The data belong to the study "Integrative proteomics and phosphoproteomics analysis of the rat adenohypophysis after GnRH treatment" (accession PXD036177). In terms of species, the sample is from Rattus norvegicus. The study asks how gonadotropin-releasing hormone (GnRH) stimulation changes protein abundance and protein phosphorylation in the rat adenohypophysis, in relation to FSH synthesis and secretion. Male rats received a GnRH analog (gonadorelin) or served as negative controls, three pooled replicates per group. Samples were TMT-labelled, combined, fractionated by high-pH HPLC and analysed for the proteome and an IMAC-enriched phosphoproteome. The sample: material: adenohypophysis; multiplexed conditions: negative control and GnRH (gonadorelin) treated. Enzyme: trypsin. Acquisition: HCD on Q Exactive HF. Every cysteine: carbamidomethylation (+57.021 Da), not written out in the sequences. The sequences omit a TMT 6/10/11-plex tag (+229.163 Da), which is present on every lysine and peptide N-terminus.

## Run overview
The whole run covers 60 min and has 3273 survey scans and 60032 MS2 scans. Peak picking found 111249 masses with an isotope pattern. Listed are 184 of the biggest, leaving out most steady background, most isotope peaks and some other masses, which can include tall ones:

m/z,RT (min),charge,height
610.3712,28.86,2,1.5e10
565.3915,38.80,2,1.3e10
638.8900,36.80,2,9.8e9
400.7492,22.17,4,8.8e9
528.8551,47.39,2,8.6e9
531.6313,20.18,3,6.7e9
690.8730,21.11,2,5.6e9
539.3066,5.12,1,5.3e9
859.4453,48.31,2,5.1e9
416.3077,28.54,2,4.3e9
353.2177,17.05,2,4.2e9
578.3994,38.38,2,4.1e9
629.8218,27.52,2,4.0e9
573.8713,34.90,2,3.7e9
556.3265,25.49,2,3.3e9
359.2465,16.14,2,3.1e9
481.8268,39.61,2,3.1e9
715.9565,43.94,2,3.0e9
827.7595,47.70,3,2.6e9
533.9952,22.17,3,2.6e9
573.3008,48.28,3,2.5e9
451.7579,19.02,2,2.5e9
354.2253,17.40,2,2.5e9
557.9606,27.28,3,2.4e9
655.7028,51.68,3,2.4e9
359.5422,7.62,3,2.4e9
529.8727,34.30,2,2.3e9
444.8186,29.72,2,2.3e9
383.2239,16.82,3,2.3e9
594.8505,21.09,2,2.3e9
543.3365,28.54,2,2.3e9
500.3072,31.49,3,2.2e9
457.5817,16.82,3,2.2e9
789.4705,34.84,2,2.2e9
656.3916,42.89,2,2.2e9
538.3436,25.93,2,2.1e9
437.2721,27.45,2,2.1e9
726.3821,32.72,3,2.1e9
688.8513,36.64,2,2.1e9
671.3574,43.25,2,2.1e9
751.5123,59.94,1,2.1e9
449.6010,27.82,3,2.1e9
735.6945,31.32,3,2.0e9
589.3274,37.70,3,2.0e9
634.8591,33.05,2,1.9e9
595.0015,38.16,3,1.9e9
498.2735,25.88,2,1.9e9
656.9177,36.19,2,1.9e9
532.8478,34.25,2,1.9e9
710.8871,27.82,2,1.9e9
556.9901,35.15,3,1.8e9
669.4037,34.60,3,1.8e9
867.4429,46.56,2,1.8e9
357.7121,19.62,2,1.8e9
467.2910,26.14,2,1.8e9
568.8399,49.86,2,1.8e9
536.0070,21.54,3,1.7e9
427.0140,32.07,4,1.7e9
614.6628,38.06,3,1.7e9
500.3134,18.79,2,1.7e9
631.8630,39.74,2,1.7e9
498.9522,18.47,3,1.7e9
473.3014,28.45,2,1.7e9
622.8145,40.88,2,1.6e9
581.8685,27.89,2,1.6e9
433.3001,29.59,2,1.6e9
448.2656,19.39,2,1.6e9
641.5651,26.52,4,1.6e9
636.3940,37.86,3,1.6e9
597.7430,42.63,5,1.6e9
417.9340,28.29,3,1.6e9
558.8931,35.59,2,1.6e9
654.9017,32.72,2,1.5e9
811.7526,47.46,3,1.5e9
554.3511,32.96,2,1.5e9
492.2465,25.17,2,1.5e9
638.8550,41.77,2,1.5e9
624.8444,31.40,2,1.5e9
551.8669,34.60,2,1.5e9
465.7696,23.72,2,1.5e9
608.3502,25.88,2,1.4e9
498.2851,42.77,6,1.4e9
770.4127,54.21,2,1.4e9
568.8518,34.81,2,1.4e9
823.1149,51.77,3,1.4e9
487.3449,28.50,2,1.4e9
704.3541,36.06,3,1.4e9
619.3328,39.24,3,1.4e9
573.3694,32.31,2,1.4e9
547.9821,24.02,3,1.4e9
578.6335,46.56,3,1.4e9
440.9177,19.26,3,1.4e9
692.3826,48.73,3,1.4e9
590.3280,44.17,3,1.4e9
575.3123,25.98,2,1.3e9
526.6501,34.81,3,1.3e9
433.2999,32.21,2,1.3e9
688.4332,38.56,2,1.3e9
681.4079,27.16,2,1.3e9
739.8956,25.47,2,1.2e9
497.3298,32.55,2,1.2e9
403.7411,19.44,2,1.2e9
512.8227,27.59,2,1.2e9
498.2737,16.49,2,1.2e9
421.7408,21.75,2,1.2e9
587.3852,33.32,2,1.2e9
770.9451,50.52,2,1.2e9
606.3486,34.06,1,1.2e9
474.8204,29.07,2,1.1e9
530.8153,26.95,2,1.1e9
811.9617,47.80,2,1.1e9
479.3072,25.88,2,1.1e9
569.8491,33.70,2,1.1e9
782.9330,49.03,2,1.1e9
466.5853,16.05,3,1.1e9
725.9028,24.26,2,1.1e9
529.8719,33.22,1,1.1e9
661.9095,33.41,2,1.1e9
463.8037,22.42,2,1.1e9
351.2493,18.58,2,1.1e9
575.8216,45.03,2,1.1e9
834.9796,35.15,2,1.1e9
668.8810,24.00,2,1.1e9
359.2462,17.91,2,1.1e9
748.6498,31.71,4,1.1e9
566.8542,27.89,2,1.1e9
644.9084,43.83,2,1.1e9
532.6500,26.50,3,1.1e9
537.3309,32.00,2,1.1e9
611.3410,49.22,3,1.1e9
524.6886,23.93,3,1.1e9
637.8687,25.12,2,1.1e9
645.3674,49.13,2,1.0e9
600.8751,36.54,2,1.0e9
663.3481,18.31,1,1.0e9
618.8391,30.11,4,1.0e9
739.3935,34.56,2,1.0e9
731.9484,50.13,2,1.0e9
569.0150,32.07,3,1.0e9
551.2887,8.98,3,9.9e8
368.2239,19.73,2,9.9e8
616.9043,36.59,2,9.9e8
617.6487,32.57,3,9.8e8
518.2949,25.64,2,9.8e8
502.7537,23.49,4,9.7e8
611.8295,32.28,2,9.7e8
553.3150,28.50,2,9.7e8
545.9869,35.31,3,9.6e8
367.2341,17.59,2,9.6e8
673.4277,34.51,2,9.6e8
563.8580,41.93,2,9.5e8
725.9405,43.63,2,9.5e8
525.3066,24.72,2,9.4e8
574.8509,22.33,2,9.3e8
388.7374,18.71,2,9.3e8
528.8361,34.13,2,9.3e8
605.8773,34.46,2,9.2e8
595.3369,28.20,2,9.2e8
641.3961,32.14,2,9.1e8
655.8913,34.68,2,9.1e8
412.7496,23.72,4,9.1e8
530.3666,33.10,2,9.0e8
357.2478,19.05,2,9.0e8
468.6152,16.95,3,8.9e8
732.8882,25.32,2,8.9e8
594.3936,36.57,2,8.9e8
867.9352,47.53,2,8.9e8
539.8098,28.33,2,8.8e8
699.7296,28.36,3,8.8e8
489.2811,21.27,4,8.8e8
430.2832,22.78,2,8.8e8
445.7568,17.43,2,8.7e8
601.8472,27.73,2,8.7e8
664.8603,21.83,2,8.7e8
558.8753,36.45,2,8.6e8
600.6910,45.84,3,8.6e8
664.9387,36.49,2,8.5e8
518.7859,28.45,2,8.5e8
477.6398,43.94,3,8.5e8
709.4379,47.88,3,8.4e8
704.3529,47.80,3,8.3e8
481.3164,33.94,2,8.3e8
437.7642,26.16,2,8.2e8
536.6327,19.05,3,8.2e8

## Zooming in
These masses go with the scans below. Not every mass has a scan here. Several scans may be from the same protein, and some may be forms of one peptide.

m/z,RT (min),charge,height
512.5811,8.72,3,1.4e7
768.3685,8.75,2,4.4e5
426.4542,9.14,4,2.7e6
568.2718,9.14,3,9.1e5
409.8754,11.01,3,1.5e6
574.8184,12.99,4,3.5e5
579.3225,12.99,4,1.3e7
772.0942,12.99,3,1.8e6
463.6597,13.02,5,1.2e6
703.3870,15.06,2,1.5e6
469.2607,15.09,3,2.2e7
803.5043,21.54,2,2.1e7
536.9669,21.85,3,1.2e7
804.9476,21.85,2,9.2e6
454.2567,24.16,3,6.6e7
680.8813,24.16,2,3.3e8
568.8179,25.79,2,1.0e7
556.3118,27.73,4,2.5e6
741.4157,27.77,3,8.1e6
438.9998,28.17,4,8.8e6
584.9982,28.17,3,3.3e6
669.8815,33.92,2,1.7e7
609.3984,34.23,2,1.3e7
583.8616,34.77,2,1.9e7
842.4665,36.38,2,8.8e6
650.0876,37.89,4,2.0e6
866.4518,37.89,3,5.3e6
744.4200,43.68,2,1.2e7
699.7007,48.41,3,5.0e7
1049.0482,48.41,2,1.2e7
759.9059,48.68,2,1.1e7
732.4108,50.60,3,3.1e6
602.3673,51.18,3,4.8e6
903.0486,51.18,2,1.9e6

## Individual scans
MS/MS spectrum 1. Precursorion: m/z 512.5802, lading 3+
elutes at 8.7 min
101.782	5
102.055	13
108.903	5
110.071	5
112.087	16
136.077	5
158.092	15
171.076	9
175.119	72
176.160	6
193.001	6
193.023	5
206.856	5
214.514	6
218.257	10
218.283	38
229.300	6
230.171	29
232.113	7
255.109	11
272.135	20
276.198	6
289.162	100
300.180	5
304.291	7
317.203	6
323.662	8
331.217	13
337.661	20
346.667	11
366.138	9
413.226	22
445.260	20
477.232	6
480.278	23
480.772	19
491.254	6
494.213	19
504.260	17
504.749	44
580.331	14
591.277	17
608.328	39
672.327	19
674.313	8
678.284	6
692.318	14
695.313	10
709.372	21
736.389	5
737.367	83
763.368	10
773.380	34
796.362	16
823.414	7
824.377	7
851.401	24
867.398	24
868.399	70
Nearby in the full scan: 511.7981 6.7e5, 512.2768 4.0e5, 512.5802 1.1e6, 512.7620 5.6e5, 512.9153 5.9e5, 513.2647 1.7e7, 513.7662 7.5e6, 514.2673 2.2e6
Annotation: 175.119 (y1+); 413.226 (y3+); 672.327 (y5+); 773.380 (y6+); 317.203 (b1+); 477.232 (b2+); 591.277 (b3+); 692.318 (b4+); 763.368 (b5+); 158.092 (y1-NH3+); 674.313 (b4-H2O+); 110.071 (imm(H)); 112.087 (imm(R-NH3)); 230.171 (cleaved tag)
Suggested sequence: SCNTATCVTHR (almost certain)
From: Calcitonin gene-related peptide 2 (Calcb, P10093) (or a close relative)

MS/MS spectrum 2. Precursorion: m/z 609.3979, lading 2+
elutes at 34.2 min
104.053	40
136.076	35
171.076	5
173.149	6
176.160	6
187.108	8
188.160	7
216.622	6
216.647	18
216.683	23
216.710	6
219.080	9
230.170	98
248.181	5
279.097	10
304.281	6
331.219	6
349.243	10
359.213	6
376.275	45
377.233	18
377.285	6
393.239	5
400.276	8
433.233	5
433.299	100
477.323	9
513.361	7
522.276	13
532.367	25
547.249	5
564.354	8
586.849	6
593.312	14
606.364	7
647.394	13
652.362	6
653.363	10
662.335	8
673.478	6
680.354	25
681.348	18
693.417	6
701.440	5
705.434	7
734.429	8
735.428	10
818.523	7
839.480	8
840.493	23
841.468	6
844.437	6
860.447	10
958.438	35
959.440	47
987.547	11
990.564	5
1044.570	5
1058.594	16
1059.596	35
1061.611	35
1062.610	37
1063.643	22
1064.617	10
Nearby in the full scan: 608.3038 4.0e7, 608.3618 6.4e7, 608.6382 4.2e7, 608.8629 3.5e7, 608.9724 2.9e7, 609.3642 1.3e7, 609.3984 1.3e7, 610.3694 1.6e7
Annotation: 376.275 (y1+); 477.323 (y2+); 606.364 (y3+); 705.434 (y4+); 818.523 (y5+); 400.276 (b2+); 513.361 (b3+); 230.170 (cleaved tag)
Suggested sequence: GILVQ[+0.9840]TK (less likely); or GLLSELK (less likely); or GILDTLK (less likely); or GLLESLK (less likely)
More than one sequence is compatible with the scan.
From: a variant or close relative of Histone H1.4 (H1-4, P15865), if the peptide is right

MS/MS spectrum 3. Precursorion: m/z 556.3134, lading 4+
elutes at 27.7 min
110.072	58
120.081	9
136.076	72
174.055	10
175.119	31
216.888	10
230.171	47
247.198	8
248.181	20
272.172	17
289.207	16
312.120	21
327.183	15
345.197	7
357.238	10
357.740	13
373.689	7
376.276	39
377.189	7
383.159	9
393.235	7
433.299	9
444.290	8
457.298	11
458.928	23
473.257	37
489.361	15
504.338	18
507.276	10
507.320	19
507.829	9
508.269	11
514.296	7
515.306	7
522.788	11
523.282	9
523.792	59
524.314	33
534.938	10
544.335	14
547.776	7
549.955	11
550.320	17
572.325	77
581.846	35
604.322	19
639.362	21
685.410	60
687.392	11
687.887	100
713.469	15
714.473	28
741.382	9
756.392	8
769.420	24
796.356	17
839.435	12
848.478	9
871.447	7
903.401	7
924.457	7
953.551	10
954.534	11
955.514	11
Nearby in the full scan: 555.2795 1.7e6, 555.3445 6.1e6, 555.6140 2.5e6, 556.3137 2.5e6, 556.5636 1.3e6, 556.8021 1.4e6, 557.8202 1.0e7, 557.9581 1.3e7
Annotation: 376.276 (y1+); 504.338 (y2+); 581.846 (y6++); 639.362 (y7++); 687.887 (y8++); 458.928 (y8+++); 769.420 (y9++); 345.197 (b1+); 473.257 (b2+); 572.325 (b3+); 685.410 (b4+); 848.478 (b5+); 544.335 (a3+); 136.076 (imm(Y)); 230.171 (cleaved tag)
Suggested sequence: DQVIYPDGKEDQK (almost certain)
From: ATP-binding cassette sub-family D member 3 (Abcd3, P16970)

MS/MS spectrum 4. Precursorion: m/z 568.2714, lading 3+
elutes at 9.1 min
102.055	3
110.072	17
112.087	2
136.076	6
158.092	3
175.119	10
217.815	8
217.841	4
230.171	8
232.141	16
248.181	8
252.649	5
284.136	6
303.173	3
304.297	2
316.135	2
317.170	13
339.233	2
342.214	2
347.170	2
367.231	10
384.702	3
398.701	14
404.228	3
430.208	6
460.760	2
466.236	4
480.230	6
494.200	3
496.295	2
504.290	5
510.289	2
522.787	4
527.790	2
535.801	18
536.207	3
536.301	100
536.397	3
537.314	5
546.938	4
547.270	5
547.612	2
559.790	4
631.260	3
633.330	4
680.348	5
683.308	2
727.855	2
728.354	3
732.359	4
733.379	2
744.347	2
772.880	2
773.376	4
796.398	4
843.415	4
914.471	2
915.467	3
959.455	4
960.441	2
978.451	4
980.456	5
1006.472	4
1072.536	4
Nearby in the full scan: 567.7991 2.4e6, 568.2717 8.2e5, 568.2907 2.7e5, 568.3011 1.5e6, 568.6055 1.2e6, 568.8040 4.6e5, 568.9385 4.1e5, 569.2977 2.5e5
Annotation: 175.119 (y1+); 232.141 (y2+); 347.170 (y3+); 494.200 (y4+); 631.260 (y5+); 316.135 (y5++); 744.347 (y6+); 367.231 (b1+); 504.290 (b2+); 252.649 (b2++); 633.330 (b3+); 317.170 (b3++); 796.398 (b4+); 398.701 (b4++); 959.455 (b5+); 480.230 (b5++); 1072.536 (b6+); 158.092 (y1-NH3+); 430.208 (y4-CH4SO+); 284.136 (y5-CH4SO++); 680.348 (y6-CH4SO+); 843.415 (y7-CH4SO+); 1006.472 (y8-CH4SO+); 339.233 (a1+); 546.938 (precursor-CH4SO+++); 102.055 (imm(E)); 110.072 (imm(H)); 112.087 (imm(R-NH3)); 136.076 (imm(Y)); 230.171 (cleaved tag); 547.270 (precursor-CH4SO+++ 13C)
Suggested sequence: HHEYYLHM[+15.9949]DGR (almost certain)
From: ATP-binding cassette sub-family D member 3 (Abcd3, P16970)

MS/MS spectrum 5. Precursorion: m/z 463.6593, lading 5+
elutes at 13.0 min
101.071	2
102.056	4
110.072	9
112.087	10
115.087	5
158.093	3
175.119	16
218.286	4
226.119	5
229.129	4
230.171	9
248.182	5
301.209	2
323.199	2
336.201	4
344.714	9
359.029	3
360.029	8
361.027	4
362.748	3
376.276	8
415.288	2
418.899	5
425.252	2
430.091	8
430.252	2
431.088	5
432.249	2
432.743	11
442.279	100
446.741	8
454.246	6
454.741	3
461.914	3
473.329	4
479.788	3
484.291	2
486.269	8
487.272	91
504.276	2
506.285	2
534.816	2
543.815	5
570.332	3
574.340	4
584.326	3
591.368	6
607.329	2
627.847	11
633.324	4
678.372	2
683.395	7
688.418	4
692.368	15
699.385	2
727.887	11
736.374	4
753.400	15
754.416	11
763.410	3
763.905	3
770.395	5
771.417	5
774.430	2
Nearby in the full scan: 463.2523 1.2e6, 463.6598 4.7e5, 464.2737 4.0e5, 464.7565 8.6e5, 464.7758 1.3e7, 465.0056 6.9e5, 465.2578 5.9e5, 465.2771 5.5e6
Annotation: 376.276 (y1+); 591.368 (y3+); 688.418 (y4+); 344.714 (y4++); 362.748 (b2++); 484.291 (b4++); 323.199 (b4+++); 534.816 (b5++); 570.332 (b6++); 627.847 (b7++); 418.899 (b7+++); 692.368 (b8++); 461.914 (b8+++); 727.887 (b9++); 763.410 (b10++); 574.340 (y3-NH3+); 336.201 (y4-NH3++); 101.071 (imm(Q)); 102.056 (imm(E)); 110.072 (imm(H)); 230.171 (cleaved tag); 763.905 (b10++ 13C)
Suggested sequence: KHNETADEAATPQSK (almost certain)
From: Nucleolar and coiled-body phosphoprotein 1 (Nolc1, P41777)

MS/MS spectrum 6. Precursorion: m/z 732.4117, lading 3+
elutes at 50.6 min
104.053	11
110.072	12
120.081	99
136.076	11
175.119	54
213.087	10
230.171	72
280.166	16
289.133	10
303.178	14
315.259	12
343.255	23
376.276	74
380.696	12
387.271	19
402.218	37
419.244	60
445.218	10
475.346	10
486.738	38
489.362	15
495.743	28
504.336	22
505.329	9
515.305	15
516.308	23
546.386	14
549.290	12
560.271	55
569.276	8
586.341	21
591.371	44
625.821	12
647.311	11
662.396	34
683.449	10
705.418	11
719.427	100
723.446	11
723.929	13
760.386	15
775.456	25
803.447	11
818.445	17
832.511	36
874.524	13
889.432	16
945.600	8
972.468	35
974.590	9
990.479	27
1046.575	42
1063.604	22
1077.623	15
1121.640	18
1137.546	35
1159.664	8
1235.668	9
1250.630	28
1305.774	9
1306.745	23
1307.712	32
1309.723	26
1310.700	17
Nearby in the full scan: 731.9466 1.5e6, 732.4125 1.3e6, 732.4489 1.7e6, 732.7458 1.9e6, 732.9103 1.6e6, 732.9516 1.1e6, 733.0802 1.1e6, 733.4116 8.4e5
Annotation: 376.276 (y1+); 504.336 (y2+); 591.371 (y3+); 719.427 (y5+); 832.511 (y6+); 945.600 (y7+); 647.311 (b3+); 760.386 (b4+); 889.432 (b5+); 990.479 (b6+); 1137.546 (b7+); 1250.630 (b8+); 972.468 (b6-H2O+); 120.081 (imm(F)); 230.171 (cleaved tag)
Suggested sequence: EQCIETFLILGASQK (almost certain)
From: Adenylate cyclase type 6 (Adcy6, Q03343)
Apparently also in the isolation window: GDFILVGDLMR [z=2] - 175.119 (y1+); 402.218 (b2+); 419.244 (y3+); 549.290 (b3+); 775.456 (b5+); 803.447 (y7+); 874.524 (b6+); 1046.575 (b8+); 1063.604 (y9+); 1159.664 (b9+)

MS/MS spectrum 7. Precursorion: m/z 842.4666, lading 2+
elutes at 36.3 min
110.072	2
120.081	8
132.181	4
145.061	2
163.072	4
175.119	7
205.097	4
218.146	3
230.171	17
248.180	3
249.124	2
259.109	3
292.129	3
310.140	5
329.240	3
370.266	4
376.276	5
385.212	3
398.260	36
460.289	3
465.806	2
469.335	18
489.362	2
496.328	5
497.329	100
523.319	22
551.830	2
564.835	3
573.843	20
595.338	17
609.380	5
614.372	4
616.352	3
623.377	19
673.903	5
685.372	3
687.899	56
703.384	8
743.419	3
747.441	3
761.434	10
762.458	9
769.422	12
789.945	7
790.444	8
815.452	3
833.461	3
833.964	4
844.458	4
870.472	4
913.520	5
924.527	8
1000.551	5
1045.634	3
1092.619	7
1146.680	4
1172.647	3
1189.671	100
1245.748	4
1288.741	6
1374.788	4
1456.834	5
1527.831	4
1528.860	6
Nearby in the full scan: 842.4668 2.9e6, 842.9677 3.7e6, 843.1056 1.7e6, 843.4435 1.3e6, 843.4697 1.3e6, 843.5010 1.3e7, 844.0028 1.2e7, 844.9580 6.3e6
Annotation: 163.072 (y2+); 310.140 (y3+); 1045.634 (b5+); 523.319 (b5++); 1146.680 (b6+); 573.843 (b6++); 1245.748 (b7+); 623.377 (b7++); 1374.788 (b8+); 687.899 (b8++); 761.434 (b9++); 789.945 (b10++); 145.061 (y2-H2O+); 292.129 (y3-H2O+); 564.835 (b6-H2O++); 614.372 (b7-H2O++); 833.461 (precursor-H2O++); 120.081 (imm(F)); 230.171 (cleaved tag); 790.444 (b10++ 13C); 833.964 (precursor-H2O++ 13C)
Suggested sequence: KITEDTVEFGS (almost certain)
From: ATP-binding cassette sub-family D member 3 (Abcd3, P16970)
Apparently also in the isolation window: DVATSPISPTENNTTPPDALTR [z=3] - 175.119 (y1+); 460.289 (y4+); 616.352 (b4+); 703.384 (b5+); 769.422 (y7+); 870.472 (y8+); 913.520 (b7+); 1000.551 (b8+)

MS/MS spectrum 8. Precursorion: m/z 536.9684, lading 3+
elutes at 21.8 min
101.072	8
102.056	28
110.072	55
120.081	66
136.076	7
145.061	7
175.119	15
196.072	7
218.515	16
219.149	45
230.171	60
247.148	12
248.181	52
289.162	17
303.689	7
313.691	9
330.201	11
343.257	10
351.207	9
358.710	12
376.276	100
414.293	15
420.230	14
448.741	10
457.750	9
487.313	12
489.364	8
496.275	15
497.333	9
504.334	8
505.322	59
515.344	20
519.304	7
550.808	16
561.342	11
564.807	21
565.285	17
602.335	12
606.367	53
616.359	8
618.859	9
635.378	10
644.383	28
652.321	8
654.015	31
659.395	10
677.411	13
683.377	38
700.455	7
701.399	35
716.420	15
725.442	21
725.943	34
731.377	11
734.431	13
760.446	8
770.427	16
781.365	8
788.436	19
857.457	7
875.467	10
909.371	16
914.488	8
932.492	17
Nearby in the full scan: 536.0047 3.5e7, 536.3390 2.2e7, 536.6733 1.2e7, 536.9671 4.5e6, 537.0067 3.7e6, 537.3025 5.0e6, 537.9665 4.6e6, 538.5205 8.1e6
Annotation: 376.276 (y1+); 505.322 (y2+); 606.367 (y3+); 303.689 (y3++); 677.411 (y4+); 734.431 (y5+); 343.257 (b1+); 414.293 (b2+); 515.344 (b3+); 644.383 (b4+); 701.399 (b5+); 788.436 (b6+); 875.467 (b7+); 932.492 (b8+); 487.313 (y2-H2O+); 659.395 (y4-H2O+); 330.201 (y4-H2O++); 716.420 (y5-H2O+); 358.710 (y5-H2O++); 497.333 (b3-H2O+); 770.427 (b6-H2O+); 857.457 (b7-H2O+); 914.488 (b8-H2O+); 760.446 (a6+); 102.056 (imm(E)); 230.171 (cleaved tag)
Suggested sequence: LATEGSSGATEK (almost certain)
From: BSD domain containing 1 (Bsdc1, A0A8I6AS17)

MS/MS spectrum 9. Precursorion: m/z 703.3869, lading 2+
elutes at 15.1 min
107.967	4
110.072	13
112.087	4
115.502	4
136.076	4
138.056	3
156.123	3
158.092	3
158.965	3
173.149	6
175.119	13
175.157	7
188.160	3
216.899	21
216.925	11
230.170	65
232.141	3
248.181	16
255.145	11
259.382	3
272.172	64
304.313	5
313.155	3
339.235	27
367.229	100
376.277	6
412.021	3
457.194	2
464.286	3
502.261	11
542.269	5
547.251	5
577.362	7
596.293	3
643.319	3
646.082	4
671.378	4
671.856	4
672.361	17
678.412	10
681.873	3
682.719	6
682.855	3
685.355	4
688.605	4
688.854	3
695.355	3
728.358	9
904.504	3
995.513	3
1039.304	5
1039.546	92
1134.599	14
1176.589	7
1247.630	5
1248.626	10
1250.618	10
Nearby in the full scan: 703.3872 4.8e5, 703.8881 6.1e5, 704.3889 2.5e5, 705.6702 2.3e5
Annotation: 175.119 (y1+); 272.172 (y2+); 502.261 (y4+); 728.358 (y6+); 1039.546 (y9+); 367.229 (b1+); 464.286 (b2+); 577.362 (b3+); 678.412 (b4+); 904.504 (b6+); 1134.599 (b8+); 158.092 (y1-NH3+); 255.145 (y2-NH3+); 339.235 (a1+); 457.194 (int. PETE); 110.072 (imm(H)); 112.087 (imm(R-NH3)); 230.170 (cleaved tag)
Suggested sequence: HPLTPETEPR (almost certain)
From: Steryl-sulfatase (Sts, P15589)

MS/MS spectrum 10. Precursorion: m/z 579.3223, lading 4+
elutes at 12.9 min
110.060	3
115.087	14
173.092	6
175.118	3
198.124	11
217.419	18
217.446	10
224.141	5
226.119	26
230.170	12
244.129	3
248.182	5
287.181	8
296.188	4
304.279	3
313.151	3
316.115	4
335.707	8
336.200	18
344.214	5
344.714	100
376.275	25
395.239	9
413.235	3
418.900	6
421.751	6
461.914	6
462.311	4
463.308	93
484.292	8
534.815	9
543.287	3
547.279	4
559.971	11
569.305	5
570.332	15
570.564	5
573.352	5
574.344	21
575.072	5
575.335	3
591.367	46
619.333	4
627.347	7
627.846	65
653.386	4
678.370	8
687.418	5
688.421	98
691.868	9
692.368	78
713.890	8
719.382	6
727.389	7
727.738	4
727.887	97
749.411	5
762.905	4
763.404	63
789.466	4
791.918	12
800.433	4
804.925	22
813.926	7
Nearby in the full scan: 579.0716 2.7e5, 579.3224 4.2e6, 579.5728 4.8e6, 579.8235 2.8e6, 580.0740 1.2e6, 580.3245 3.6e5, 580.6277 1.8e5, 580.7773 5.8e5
The same neutral mass as scan 5, in a different charge state and at about the same time. Shared peaks include scan 5's b8++, b8+++, b9++, b10++, y1+, y3+, y4+ and y4++.
Annotation: 376.275 (y1+); 463.308 (y2+); 591.367 (y3+); 296.188 (y3++); 688.421 (y4+); 344.714 (y4++); 789.466 (y5+); 395.239 (y5++); 484.292 (b4++); 534.815 (b5++); 570.332 (b6++); 627.846 (b7++); 418.900 (b7+++); 692.368 (b8++); 461.914 (b8+++); 727.887 (b9++); 763.404 (b10++); 813.926 (b11++); 573.352 (y3-H2O+); 574.344 (y3-NH3+); 287.181 (y3-H2O++); 335.707 (y4-H2O++); 336.200 (y4-NH3++); 421.751 (y6-H2O++); 619.333 (b7-NH3++); 804.925 (b11-H2O++); 173.092 (int. TA); 198.124 (int. PQ-CO); 226.119 (int. PQ); 244.129 (int. AAT); 313.151 (int. PQS); 316.115 (int. ADE); 230.170 (cleaved tag)
Suggested sequence: KHNETADEAATPQSK (almost certain)
From: Nucleolar and coiled-body phosphoprotein 1 (Nolc1, P41777)

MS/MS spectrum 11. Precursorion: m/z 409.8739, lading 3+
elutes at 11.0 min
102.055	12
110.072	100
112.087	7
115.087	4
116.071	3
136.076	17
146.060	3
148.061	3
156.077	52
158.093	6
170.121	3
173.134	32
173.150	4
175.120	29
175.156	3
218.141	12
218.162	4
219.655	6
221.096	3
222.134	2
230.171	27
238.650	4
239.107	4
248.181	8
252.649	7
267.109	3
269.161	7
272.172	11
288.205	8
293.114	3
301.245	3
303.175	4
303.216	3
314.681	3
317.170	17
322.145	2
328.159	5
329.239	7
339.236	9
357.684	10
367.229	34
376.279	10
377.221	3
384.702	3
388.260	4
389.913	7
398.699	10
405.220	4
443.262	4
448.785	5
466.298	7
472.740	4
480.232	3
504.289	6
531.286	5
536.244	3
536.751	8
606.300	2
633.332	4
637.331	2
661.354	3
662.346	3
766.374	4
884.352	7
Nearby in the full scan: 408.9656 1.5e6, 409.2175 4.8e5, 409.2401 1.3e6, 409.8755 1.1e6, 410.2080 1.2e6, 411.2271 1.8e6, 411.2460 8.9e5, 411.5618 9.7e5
Relative to scan 4, the neutral mass is about 475.19 Da lighter. Recurring here: that scan's b1+, b2+, b2++, b3+, b3++, b4++ and b5++. Moved by the same mass: scan 4's y6+ to 269.161 (y2+ here).
Annotation: 156.077 (y1+); 269.161 (y2+); 367.229 (b1+); 504.289 (b2+); 252.649 (b2++); 633.332 (b3+); 317.170 (b3++); 398.699 (b4++); 480.232 (b5++); 339.236 (a1+); 267.109 (int. HE); 293.114 (int. EY); 102.055 (imm(E)); 110.072 (imm(H)); 136.076 (imm(Y)); 230.171 (cleaved tag)
Suggested sequence: HHEYYLH (highly likely)
From: ATP-binding cassette sub-family D member 3 (Abcd3, P16970)

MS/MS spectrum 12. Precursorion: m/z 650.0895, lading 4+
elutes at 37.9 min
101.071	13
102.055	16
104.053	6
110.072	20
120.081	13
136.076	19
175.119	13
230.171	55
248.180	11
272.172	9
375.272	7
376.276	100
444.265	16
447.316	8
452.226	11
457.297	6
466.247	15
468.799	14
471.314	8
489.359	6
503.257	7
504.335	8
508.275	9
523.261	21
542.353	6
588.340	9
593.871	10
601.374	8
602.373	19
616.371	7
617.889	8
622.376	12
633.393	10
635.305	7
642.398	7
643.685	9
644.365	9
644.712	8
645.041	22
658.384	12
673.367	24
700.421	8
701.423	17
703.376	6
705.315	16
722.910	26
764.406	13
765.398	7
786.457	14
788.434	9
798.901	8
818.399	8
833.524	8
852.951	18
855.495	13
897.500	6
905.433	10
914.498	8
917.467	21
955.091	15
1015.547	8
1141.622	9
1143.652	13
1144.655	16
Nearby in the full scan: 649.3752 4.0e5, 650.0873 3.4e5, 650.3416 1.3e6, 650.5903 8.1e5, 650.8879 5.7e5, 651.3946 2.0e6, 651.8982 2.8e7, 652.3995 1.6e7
Annotation: 175.119 (y1+); 452.226 (y3+); 523.261 (y4+); 764.406 (y6+); 471.314 (b2+); 542.353 (b3+); 700.421 (b5+); 593.871 (b7++); 658.384 (b8++); 722.910 (b9++); 788.434 (b10++); 852.951 (b11++); 917.467 (b12++); 101.071 (imm(Q)); 102.055 (imm(E)); 104.053 (imm(M)); 136.076 (imm(Y)); 230.171 (cleaved tag)
Suggested sequence: LQATGEKEEMEELQAYNR (almost certain)
From: Adenylate cyclase type 6 (Adcy6, Q03343)

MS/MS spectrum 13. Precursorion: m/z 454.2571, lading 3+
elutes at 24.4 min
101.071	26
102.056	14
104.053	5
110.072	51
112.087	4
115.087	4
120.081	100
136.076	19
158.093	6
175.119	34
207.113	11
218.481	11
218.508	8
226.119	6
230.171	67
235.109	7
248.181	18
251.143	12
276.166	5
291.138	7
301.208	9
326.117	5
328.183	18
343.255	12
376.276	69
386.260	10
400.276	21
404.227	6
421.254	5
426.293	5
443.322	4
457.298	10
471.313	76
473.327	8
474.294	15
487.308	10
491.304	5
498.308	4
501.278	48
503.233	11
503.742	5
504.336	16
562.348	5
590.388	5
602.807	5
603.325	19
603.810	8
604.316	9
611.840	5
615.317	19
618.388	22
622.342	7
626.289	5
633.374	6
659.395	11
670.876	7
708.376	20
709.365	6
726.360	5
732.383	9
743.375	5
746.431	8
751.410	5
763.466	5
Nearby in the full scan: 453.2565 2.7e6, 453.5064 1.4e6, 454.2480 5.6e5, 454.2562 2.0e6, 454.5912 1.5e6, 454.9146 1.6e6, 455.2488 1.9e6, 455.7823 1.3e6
Annotation: 175.119 (y1+); 276.166 (y2+); 404.227 (y3+); 501.278 (y4+); 251.143 (y4++); 615.317 (y5+); 743.375 (y6+); 301.208 (b1+); 400.276 (b2+); 471.313 (b3+); 618.388 (b4+); 746.431 (b5+); 158.093 (y1-NH3+); 726.360 (y6-NH3+); 443.322 (a3+); 590.388 (a4+); 101.071 (imm(Q)); 112.087 (imm(R-NH3)); 120.081 (imm(F)); 230.171 (cleaved tag)
Suggested sequence: AVAFQNPQTR (almost certain)
From: Cytochrome b-c1 complex subunit 2, mitochondrial (Uqcrc2, P32551)

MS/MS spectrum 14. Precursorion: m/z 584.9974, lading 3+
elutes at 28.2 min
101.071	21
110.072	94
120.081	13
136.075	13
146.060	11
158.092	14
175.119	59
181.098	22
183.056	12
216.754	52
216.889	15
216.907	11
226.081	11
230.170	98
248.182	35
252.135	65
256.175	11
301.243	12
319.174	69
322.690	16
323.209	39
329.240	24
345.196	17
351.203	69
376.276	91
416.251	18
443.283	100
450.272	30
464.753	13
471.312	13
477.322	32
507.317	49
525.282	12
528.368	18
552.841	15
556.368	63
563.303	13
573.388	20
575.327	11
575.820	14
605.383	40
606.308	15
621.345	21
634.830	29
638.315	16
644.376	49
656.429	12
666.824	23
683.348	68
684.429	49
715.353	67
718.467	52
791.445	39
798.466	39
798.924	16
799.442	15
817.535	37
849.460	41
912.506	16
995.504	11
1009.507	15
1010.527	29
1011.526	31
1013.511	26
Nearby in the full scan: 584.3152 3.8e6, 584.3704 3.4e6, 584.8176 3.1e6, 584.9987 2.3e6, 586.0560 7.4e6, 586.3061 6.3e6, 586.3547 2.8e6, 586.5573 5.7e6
Annotation: 376.276 (y1+); 791.445 (y4+); 416.251 (b3++); 110.072 (imm(H)); 120.081 (imm(F)); 230.170 (cleaved tag)
Suggested sequence: KEDMMFHK (highly likely); or KEDMFMHK (less likely)
These differ by one swap of neighbours.
From: Adenylate cyclase type 6 (Adcy6, Q03343)

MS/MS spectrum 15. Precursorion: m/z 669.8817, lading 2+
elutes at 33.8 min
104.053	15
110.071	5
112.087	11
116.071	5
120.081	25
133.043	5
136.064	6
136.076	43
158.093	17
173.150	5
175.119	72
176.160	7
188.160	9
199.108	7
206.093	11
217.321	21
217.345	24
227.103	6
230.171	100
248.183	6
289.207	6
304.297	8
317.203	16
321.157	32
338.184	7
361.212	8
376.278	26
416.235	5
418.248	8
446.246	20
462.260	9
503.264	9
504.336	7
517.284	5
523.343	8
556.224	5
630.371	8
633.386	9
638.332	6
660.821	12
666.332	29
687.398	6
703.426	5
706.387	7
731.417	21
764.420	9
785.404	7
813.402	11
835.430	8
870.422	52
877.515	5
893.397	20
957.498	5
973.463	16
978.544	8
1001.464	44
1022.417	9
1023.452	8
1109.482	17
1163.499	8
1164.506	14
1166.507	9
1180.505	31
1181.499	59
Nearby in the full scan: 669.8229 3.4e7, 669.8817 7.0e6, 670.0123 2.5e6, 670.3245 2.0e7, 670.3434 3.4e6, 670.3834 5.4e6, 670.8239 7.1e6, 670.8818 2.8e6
Annotation: 376.278 (y1+); 504.336 (y2+); 633.386 (y3+); 764.420 (y4+); 361.212 (b1+); 462.260 (b2+); 706.387 (b4+); 835.430 (b5+); 104.053 (imm(M)); 230.171 (cleaved tag)
Suggested sequence: MTIMEQK (highly likely)
From: ATP-binding cassette sub-family D member 3 (Abcd3, P16970)

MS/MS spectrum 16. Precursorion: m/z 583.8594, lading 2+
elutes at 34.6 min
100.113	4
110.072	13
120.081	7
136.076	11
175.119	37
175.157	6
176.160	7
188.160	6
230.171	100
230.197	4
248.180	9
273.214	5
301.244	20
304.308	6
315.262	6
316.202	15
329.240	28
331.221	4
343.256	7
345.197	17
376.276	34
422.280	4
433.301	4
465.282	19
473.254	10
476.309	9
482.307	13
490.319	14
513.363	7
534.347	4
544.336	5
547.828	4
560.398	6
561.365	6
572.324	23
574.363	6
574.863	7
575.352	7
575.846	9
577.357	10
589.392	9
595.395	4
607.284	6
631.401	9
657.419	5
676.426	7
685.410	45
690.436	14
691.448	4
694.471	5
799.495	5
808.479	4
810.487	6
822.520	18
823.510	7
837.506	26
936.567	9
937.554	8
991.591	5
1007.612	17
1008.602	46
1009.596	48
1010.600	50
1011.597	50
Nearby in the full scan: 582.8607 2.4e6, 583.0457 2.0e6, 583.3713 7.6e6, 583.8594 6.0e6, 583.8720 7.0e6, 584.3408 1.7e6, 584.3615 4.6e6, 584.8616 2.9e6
Annotation: 175.119 (y1+); 482.307 (y4+); 595.395 (y5+); 694.471 (y6+); 822.520 (y7+); 345.197 (b1+); 473.254 (b2+); 572.324 (b3+); 685.410 (b4+); 465.282 (y4-NH3+); 544.336 (a3+); 575.352 (precursor-NH3++); 230.171 (cleaved tag)
Suggested sequence: DQVLPPLR (almost certain)
From: Chaperone Ric-8B (Ric8b, Q80ZG0)

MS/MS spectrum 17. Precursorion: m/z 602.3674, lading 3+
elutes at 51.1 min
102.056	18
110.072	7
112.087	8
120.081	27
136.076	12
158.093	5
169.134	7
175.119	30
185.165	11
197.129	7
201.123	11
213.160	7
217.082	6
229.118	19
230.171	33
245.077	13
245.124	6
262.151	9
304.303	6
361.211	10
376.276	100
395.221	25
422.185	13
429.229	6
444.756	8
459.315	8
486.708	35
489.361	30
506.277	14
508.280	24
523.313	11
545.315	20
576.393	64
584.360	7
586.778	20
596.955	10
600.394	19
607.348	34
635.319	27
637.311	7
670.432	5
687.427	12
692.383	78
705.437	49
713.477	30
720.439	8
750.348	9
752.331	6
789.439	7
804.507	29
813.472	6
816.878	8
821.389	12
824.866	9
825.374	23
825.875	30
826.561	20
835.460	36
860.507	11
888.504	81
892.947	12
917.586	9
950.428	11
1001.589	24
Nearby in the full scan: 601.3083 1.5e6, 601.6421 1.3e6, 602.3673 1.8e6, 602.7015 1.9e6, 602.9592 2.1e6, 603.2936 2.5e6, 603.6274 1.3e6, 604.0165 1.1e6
Annotation: 376.276 (y1+); 489.361 (y2+); 576.393 (y3+); 705.437 (y4+); 804.507 (y5+); 917.586 (y6+); 545.315 (b3+); 692.383 (b4+); 789.439 (b5+); 888.504 (b6+); 1001.589 (b7+); 687.427 (y4-H2O+); 860.507 (a6+); 169.134 (int. PV-CO); 185.165 (int. VI-CO); 197.129 (int. PV); 201.123 (int. SL); 213.160 (int. VI); 217.082 (int. SE); 229.118 (int. VE); 102.056 (imm(E)); 120.081 (imm(F)); 230.171 (cleaved tag)
Suggested sequence: VSEFPVIVESLK (almost certain)
From: Chaperone Ric-8B (Ric8b, Q80ZG0)

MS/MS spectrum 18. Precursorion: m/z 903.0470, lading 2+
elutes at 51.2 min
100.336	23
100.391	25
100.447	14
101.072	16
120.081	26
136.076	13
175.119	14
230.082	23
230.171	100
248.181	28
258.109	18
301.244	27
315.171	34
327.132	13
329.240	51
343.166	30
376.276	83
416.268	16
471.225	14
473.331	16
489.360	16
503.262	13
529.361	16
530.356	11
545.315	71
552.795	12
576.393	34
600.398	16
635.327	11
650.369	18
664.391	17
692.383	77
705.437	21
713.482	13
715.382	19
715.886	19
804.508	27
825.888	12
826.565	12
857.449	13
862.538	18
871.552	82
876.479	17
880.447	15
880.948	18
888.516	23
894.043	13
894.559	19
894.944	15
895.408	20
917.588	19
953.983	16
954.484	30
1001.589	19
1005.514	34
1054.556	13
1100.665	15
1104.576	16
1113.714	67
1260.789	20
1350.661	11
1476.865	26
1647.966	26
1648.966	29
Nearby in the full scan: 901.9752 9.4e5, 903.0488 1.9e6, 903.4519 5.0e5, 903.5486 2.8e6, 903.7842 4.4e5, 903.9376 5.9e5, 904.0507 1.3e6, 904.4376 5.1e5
The same neutral mass as scan 17, at another charge and at about the same time. The peaks in common include scan 17's b6+, b7+, y1+, y2+, y3+, y4+, y5+ and y6+.
Annotation: 376.276 (y1+); 489.360 (y2+); 576.393 (y3+); 705.437 (y4+); 804.508 (y5+); 917.588 (y6+); 1113.714 (y8+); 1260.789 (y9+); 1476.865 (y11+); 329.240 (b1+); 416.268 (b2+); 545.315 (b3+); 692.383 (b4+); 888.516 (b6+); 1001.589 (b7+); 1100.665 (b8+); 301.244 (a1+); 664.391 (a4+); 894.043 (precursor-H2O++); 120.081 (imm(F)); 230.171 (cleaved tag)
Suggested sequence: VSEFPVIVESLK (almost certain)
From: Chaperone Ric-8B (Ric8b, Q80ZG0)

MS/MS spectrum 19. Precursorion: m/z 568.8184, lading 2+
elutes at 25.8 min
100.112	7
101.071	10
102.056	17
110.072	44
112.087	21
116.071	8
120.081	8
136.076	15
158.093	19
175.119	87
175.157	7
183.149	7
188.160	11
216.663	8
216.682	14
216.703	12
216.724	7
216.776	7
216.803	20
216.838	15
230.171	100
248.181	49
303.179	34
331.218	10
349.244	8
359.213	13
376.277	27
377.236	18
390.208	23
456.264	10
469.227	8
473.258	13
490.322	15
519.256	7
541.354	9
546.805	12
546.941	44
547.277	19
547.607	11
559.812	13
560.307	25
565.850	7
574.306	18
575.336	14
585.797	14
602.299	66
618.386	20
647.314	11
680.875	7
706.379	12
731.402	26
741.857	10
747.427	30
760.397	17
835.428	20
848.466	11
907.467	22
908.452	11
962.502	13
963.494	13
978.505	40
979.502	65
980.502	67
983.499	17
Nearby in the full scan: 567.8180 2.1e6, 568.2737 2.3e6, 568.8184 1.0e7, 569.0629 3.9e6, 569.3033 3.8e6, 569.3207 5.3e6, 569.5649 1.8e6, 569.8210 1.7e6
Annotation: 175.119 (y1+); 390.208 (y3+); 519.256 (y4+); 647.314 (y5+); 760.397 (y6+); 377.236 (b1+); 490.322 (b2+); 618.386 (b3+); 747.427 (b4+); 848.466 (b5+); 962.502 (b6+); 158.093 (y1-NH3+); 349.244 (a1+); 559.812 (precursor-H2O++); 560.307 (precursor-NH3++); 101.071 (imm(Q)); 102.056 (imm(E)); 112.087 (imm(R-NH3)); 120.081 (imm(F)); 230.171 (cleaved tag)
Suggested sequence: FLQETNR (almost certain)
From: Cullin-4B (Cul4b, A6JMK5)

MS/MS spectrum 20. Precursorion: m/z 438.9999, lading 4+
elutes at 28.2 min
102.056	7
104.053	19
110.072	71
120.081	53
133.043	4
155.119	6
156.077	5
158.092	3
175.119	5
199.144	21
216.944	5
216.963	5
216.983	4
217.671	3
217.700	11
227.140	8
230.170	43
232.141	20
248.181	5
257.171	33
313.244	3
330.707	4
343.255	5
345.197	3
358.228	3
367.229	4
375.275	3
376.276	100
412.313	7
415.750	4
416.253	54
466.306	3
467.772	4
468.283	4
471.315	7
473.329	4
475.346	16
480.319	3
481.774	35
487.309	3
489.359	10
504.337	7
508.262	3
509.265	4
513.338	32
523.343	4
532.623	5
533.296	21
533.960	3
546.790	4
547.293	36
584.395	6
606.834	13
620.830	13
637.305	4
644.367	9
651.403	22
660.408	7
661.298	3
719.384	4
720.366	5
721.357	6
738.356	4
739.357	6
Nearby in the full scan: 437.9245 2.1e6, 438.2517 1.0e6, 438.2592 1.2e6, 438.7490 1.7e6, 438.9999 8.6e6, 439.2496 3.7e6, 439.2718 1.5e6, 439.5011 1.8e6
Annotation: 376.276 (y1+); 513.338 (y2+); 257.171 (y2++); 660.408 (y3+); 330.707 (y3++); 416.253 (b3++); 481.774 (b4++); 547.293 (b5++); 620.830 (b6++); 102.056 (imm(E)); 104.053 (imm(M)); 110.072 (imm(H)); 120.081 (imm(F)); 230.170 (cleaved tag)
Suggested sequence: KEDMMFHK (almost certain)
From: Adenylate cyclase type 6 (Adcy6, Q03343)

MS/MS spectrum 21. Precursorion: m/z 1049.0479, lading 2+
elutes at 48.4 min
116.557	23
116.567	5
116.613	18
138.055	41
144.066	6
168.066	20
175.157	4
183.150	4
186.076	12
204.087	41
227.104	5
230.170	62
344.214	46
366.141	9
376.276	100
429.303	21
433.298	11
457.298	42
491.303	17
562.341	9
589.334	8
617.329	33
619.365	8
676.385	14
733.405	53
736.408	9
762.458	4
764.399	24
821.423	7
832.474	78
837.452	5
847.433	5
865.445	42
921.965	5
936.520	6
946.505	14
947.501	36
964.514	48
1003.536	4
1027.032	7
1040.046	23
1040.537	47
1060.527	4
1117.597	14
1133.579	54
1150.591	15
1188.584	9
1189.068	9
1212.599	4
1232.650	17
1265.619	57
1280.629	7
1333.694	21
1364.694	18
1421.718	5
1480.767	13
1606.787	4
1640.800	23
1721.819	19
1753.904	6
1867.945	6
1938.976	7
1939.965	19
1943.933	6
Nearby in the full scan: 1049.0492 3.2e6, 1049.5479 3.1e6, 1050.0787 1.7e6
Annotation: 376.276 (y1+); 491.303 (y2+); 619.365 (y3+); 676.385 (y4+); 733.405 (y5+); 832.474 (y6+); 947.501 (y7+); 1133.579 (y8+); 1232.650 (y9+); 1333.694 (y10+); 1480.767 (y11+); 1640.800 (y12+); 344.214 (b1+); 457.298 (b2+); 617.329 (b3+); 764.399 (b4+); 865.445 (b5+); 964.514 (b6+); 1150.591 (b7+); 1265.619 (b8+); 1364.694 (b9+); 1421.718 (b10+); 1606.787 (b12+); 1721.819 (b13+); 847.433 (b5-H2O+); 946.505 (b6-H2O+); 429.303 (a2+); 589.334 (a3+); 736.408 (a4+); 837.452 (a5+); 936.520 (a6+); 1040.046 (precursor-H2O++); 1040.537 (precursor-NH3++); 230.170 (cleaved tag)
Suggested sequence: NICFTVWDVGGQDK (almost certain)
From: ADP-ribosylation factor 4 (Arf4, P61751) (or a close relative)

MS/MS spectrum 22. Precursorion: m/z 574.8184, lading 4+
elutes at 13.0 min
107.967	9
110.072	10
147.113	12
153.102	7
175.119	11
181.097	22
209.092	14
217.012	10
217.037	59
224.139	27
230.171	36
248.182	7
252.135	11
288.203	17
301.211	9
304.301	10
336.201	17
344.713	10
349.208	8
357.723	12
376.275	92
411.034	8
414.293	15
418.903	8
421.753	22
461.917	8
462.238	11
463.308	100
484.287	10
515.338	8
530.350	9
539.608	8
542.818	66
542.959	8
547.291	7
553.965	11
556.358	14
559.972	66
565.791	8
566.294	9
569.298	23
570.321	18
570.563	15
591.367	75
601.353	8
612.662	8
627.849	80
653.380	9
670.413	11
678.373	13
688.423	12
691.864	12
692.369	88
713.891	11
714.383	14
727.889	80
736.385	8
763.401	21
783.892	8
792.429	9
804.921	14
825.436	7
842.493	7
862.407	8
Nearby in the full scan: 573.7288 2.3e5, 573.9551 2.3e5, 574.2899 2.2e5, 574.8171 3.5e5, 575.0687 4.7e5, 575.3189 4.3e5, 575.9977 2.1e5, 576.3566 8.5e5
Against scan 10, the neutral mass is about 18.02 Da lighter. Recurring here: scan 10's b8+++, b9++, b10++, y1+, y2+, y3+, y4+ and y4++. Shifted by that mass, divided by the ion's charge: scan 10's b11++ to 804.921.
Annotation: 376.275 (y1+); 463.308 (y2+); 591.367 (y3+); 688.423 (y4+); 344.713 (y4++); 842.493 (y6+); 421.753 (y6++); 484.287 (b4++); 570.321 (b6++); 627.849 (b7++); 418.903 (b7+++); 692.369 (b8++); 461.917 (b8+++); 727.889 (b9++); 763.401 (b10++); 804.921 (b11++); 569.298 (b12+++); 670.413 (y4-H2O+); 336.201 (y4-NH3++); 570.563 (precursor-NH3++++); 153.102 (int. T[-18.0106]P-CO); 181.097 (int. T[-18.0106]P); 252.135 (int. AT[-18.0106]P); 110.072 (imm(H)); 230.171 (cleaved tag)
Suggested sequence: KHNETADEAAT[-18.0106]PQSK (highly likely)
From: Nucleolar and coiled-body phosphoprotein 1 (Nolc1, P41777)

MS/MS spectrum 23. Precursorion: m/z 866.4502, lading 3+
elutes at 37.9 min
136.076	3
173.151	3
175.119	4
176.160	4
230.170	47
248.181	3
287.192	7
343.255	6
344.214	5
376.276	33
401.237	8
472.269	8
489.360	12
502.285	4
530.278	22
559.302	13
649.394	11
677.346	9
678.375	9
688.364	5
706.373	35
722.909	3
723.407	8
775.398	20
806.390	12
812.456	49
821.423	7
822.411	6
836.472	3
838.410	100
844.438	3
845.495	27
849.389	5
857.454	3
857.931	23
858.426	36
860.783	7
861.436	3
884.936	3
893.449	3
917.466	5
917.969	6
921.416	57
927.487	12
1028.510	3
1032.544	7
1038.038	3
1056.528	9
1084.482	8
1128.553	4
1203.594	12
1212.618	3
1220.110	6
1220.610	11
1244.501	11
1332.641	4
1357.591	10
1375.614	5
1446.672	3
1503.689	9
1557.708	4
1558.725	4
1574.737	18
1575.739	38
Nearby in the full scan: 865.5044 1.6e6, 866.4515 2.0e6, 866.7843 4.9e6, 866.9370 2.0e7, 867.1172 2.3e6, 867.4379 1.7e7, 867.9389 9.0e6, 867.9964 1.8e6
The same neutral mass as scan 12, in a different charge state and at about the same time. Shared peaks include that scan's b9++, b12++ and y1+.
Annotation: 175.119 (y1+); 893.449 (y7+); 884.936 (y12++); 1028.510 (y15++); 343.255 (b1+); 722.909 (b9++); 917.466 (b12++); 1038.038 (b14++); 844.438 (b11-NH3++); 1203.594 (b17-NH3++); 860.783 (precursor-NH3+++); 136.076 (imm(Y)); 230.170 (cleaved tag); 917.969 (b12++ 13C)
Suggested sequence: LQATGEKEEMEELQAYNR (highly likely)
From: Adenylate cyclase type 6 (Adcy6, Q03343)

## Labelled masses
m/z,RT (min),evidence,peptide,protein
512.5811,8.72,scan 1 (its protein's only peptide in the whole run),SCNTATCVTHR,Calcb (or a close relative) (rests on one peptide)
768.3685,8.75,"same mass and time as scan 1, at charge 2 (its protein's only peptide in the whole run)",SCNTATCVTHR,Calcb (or a close relative) (rests on one peptide)
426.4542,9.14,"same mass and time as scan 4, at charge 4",HHEYYLHM[+15.9949]DGR,Abcd3
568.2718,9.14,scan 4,HHEYYLHM[+15.9949]DGR,Abcd3
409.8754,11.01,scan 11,HHEYYLH,Abcd3
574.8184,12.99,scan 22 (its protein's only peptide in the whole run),KHNETADEAAT[-18.0106]PQSK,Nolc1 (rests on one peptide)
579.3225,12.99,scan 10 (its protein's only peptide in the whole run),KHNETADEAATPQSK,Nolc1 (rests on one peptide)
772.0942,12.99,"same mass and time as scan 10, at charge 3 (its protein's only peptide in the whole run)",KHNETADEAATPQSK,Nolc1 (rests on one peptide)
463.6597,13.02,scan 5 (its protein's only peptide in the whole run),KHNETADEAATPQSK,Nolc1 (rests on one peptide)
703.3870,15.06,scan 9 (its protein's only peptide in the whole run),HPLTPETEPR,Sts (rests on one peptide)
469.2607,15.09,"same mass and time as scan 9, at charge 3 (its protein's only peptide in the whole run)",HPLTPETEPR,Sts (rests on one peptide)
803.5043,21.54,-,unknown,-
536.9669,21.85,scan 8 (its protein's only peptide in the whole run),LATEGSSGATEK,Bsdc1 (rests on one peptide)
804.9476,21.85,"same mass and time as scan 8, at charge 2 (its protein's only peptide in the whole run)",LATEGSSGATEK,Bsdc1 (rests on one peptide)
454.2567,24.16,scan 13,AVAFQNPQTR,Uqcrc2
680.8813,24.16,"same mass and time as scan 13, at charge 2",AVAFQNPQTR,Uqcrc2
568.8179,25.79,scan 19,FLQETNR,Cul4b
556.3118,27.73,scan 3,DQVIYPDGKEDQK,Abcd3
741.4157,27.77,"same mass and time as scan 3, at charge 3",DQVIYPDGKEDQK,Abcd3
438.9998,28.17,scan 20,KEDMMFHK,Adcy6
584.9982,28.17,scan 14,KEDMMFHK,Adcy6
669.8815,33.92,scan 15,MTIMEQK,Abcd3
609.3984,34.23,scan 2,GILVQ[+0.9840]TK (only a guess),"a variant or close relative of H1-4, if the peptide is right"
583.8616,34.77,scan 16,DQVLPPLR,Ric8b
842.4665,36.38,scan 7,KITEDTVEFGS,Abcd3
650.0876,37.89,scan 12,LQATGEKEEMEELQAYNR,Adcy6
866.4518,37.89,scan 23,LQATGEKEEMEELQAYNR,Adcy6
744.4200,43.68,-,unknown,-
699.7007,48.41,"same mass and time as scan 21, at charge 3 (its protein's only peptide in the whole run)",NICFTVWDVGGQDK,Arf4 (or a close relative) (rests on one peptide)
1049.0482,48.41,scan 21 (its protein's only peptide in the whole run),NICFTVWDVGGQDK,Arf4 (or a close relative) (rests on one peptide)
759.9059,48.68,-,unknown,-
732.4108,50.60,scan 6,EQCIETFLILGASQK,Adcy6
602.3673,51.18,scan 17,VSEFPVIVESLK,Ric8b
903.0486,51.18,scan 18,VSEFPVIVESLK,Ric8b

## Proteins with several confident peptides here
- Scans 3, 4, 7, 11 and 15: 5 peptides of ATP-binding cassette sub-family D member 3 (Abcd3, P16970). These scans cover residues 254-260, 521-533, 632-642 and 649-659 of its 659 residues.
- Scans 6, 12, 14, 20 and 23: 3 peptides of Adenylate cyclase type 6 (Adcy6, Q03343). These scans cover residues 360-367, 542-556 and 926-943 of its 1166 residues.
- Scans 16, 17 and 18: 2 peptides of Chaperone Ric-8B (Ric8b, Q80ZG0). These scans cover residues 108-119 and 386-393 of its 520 residues.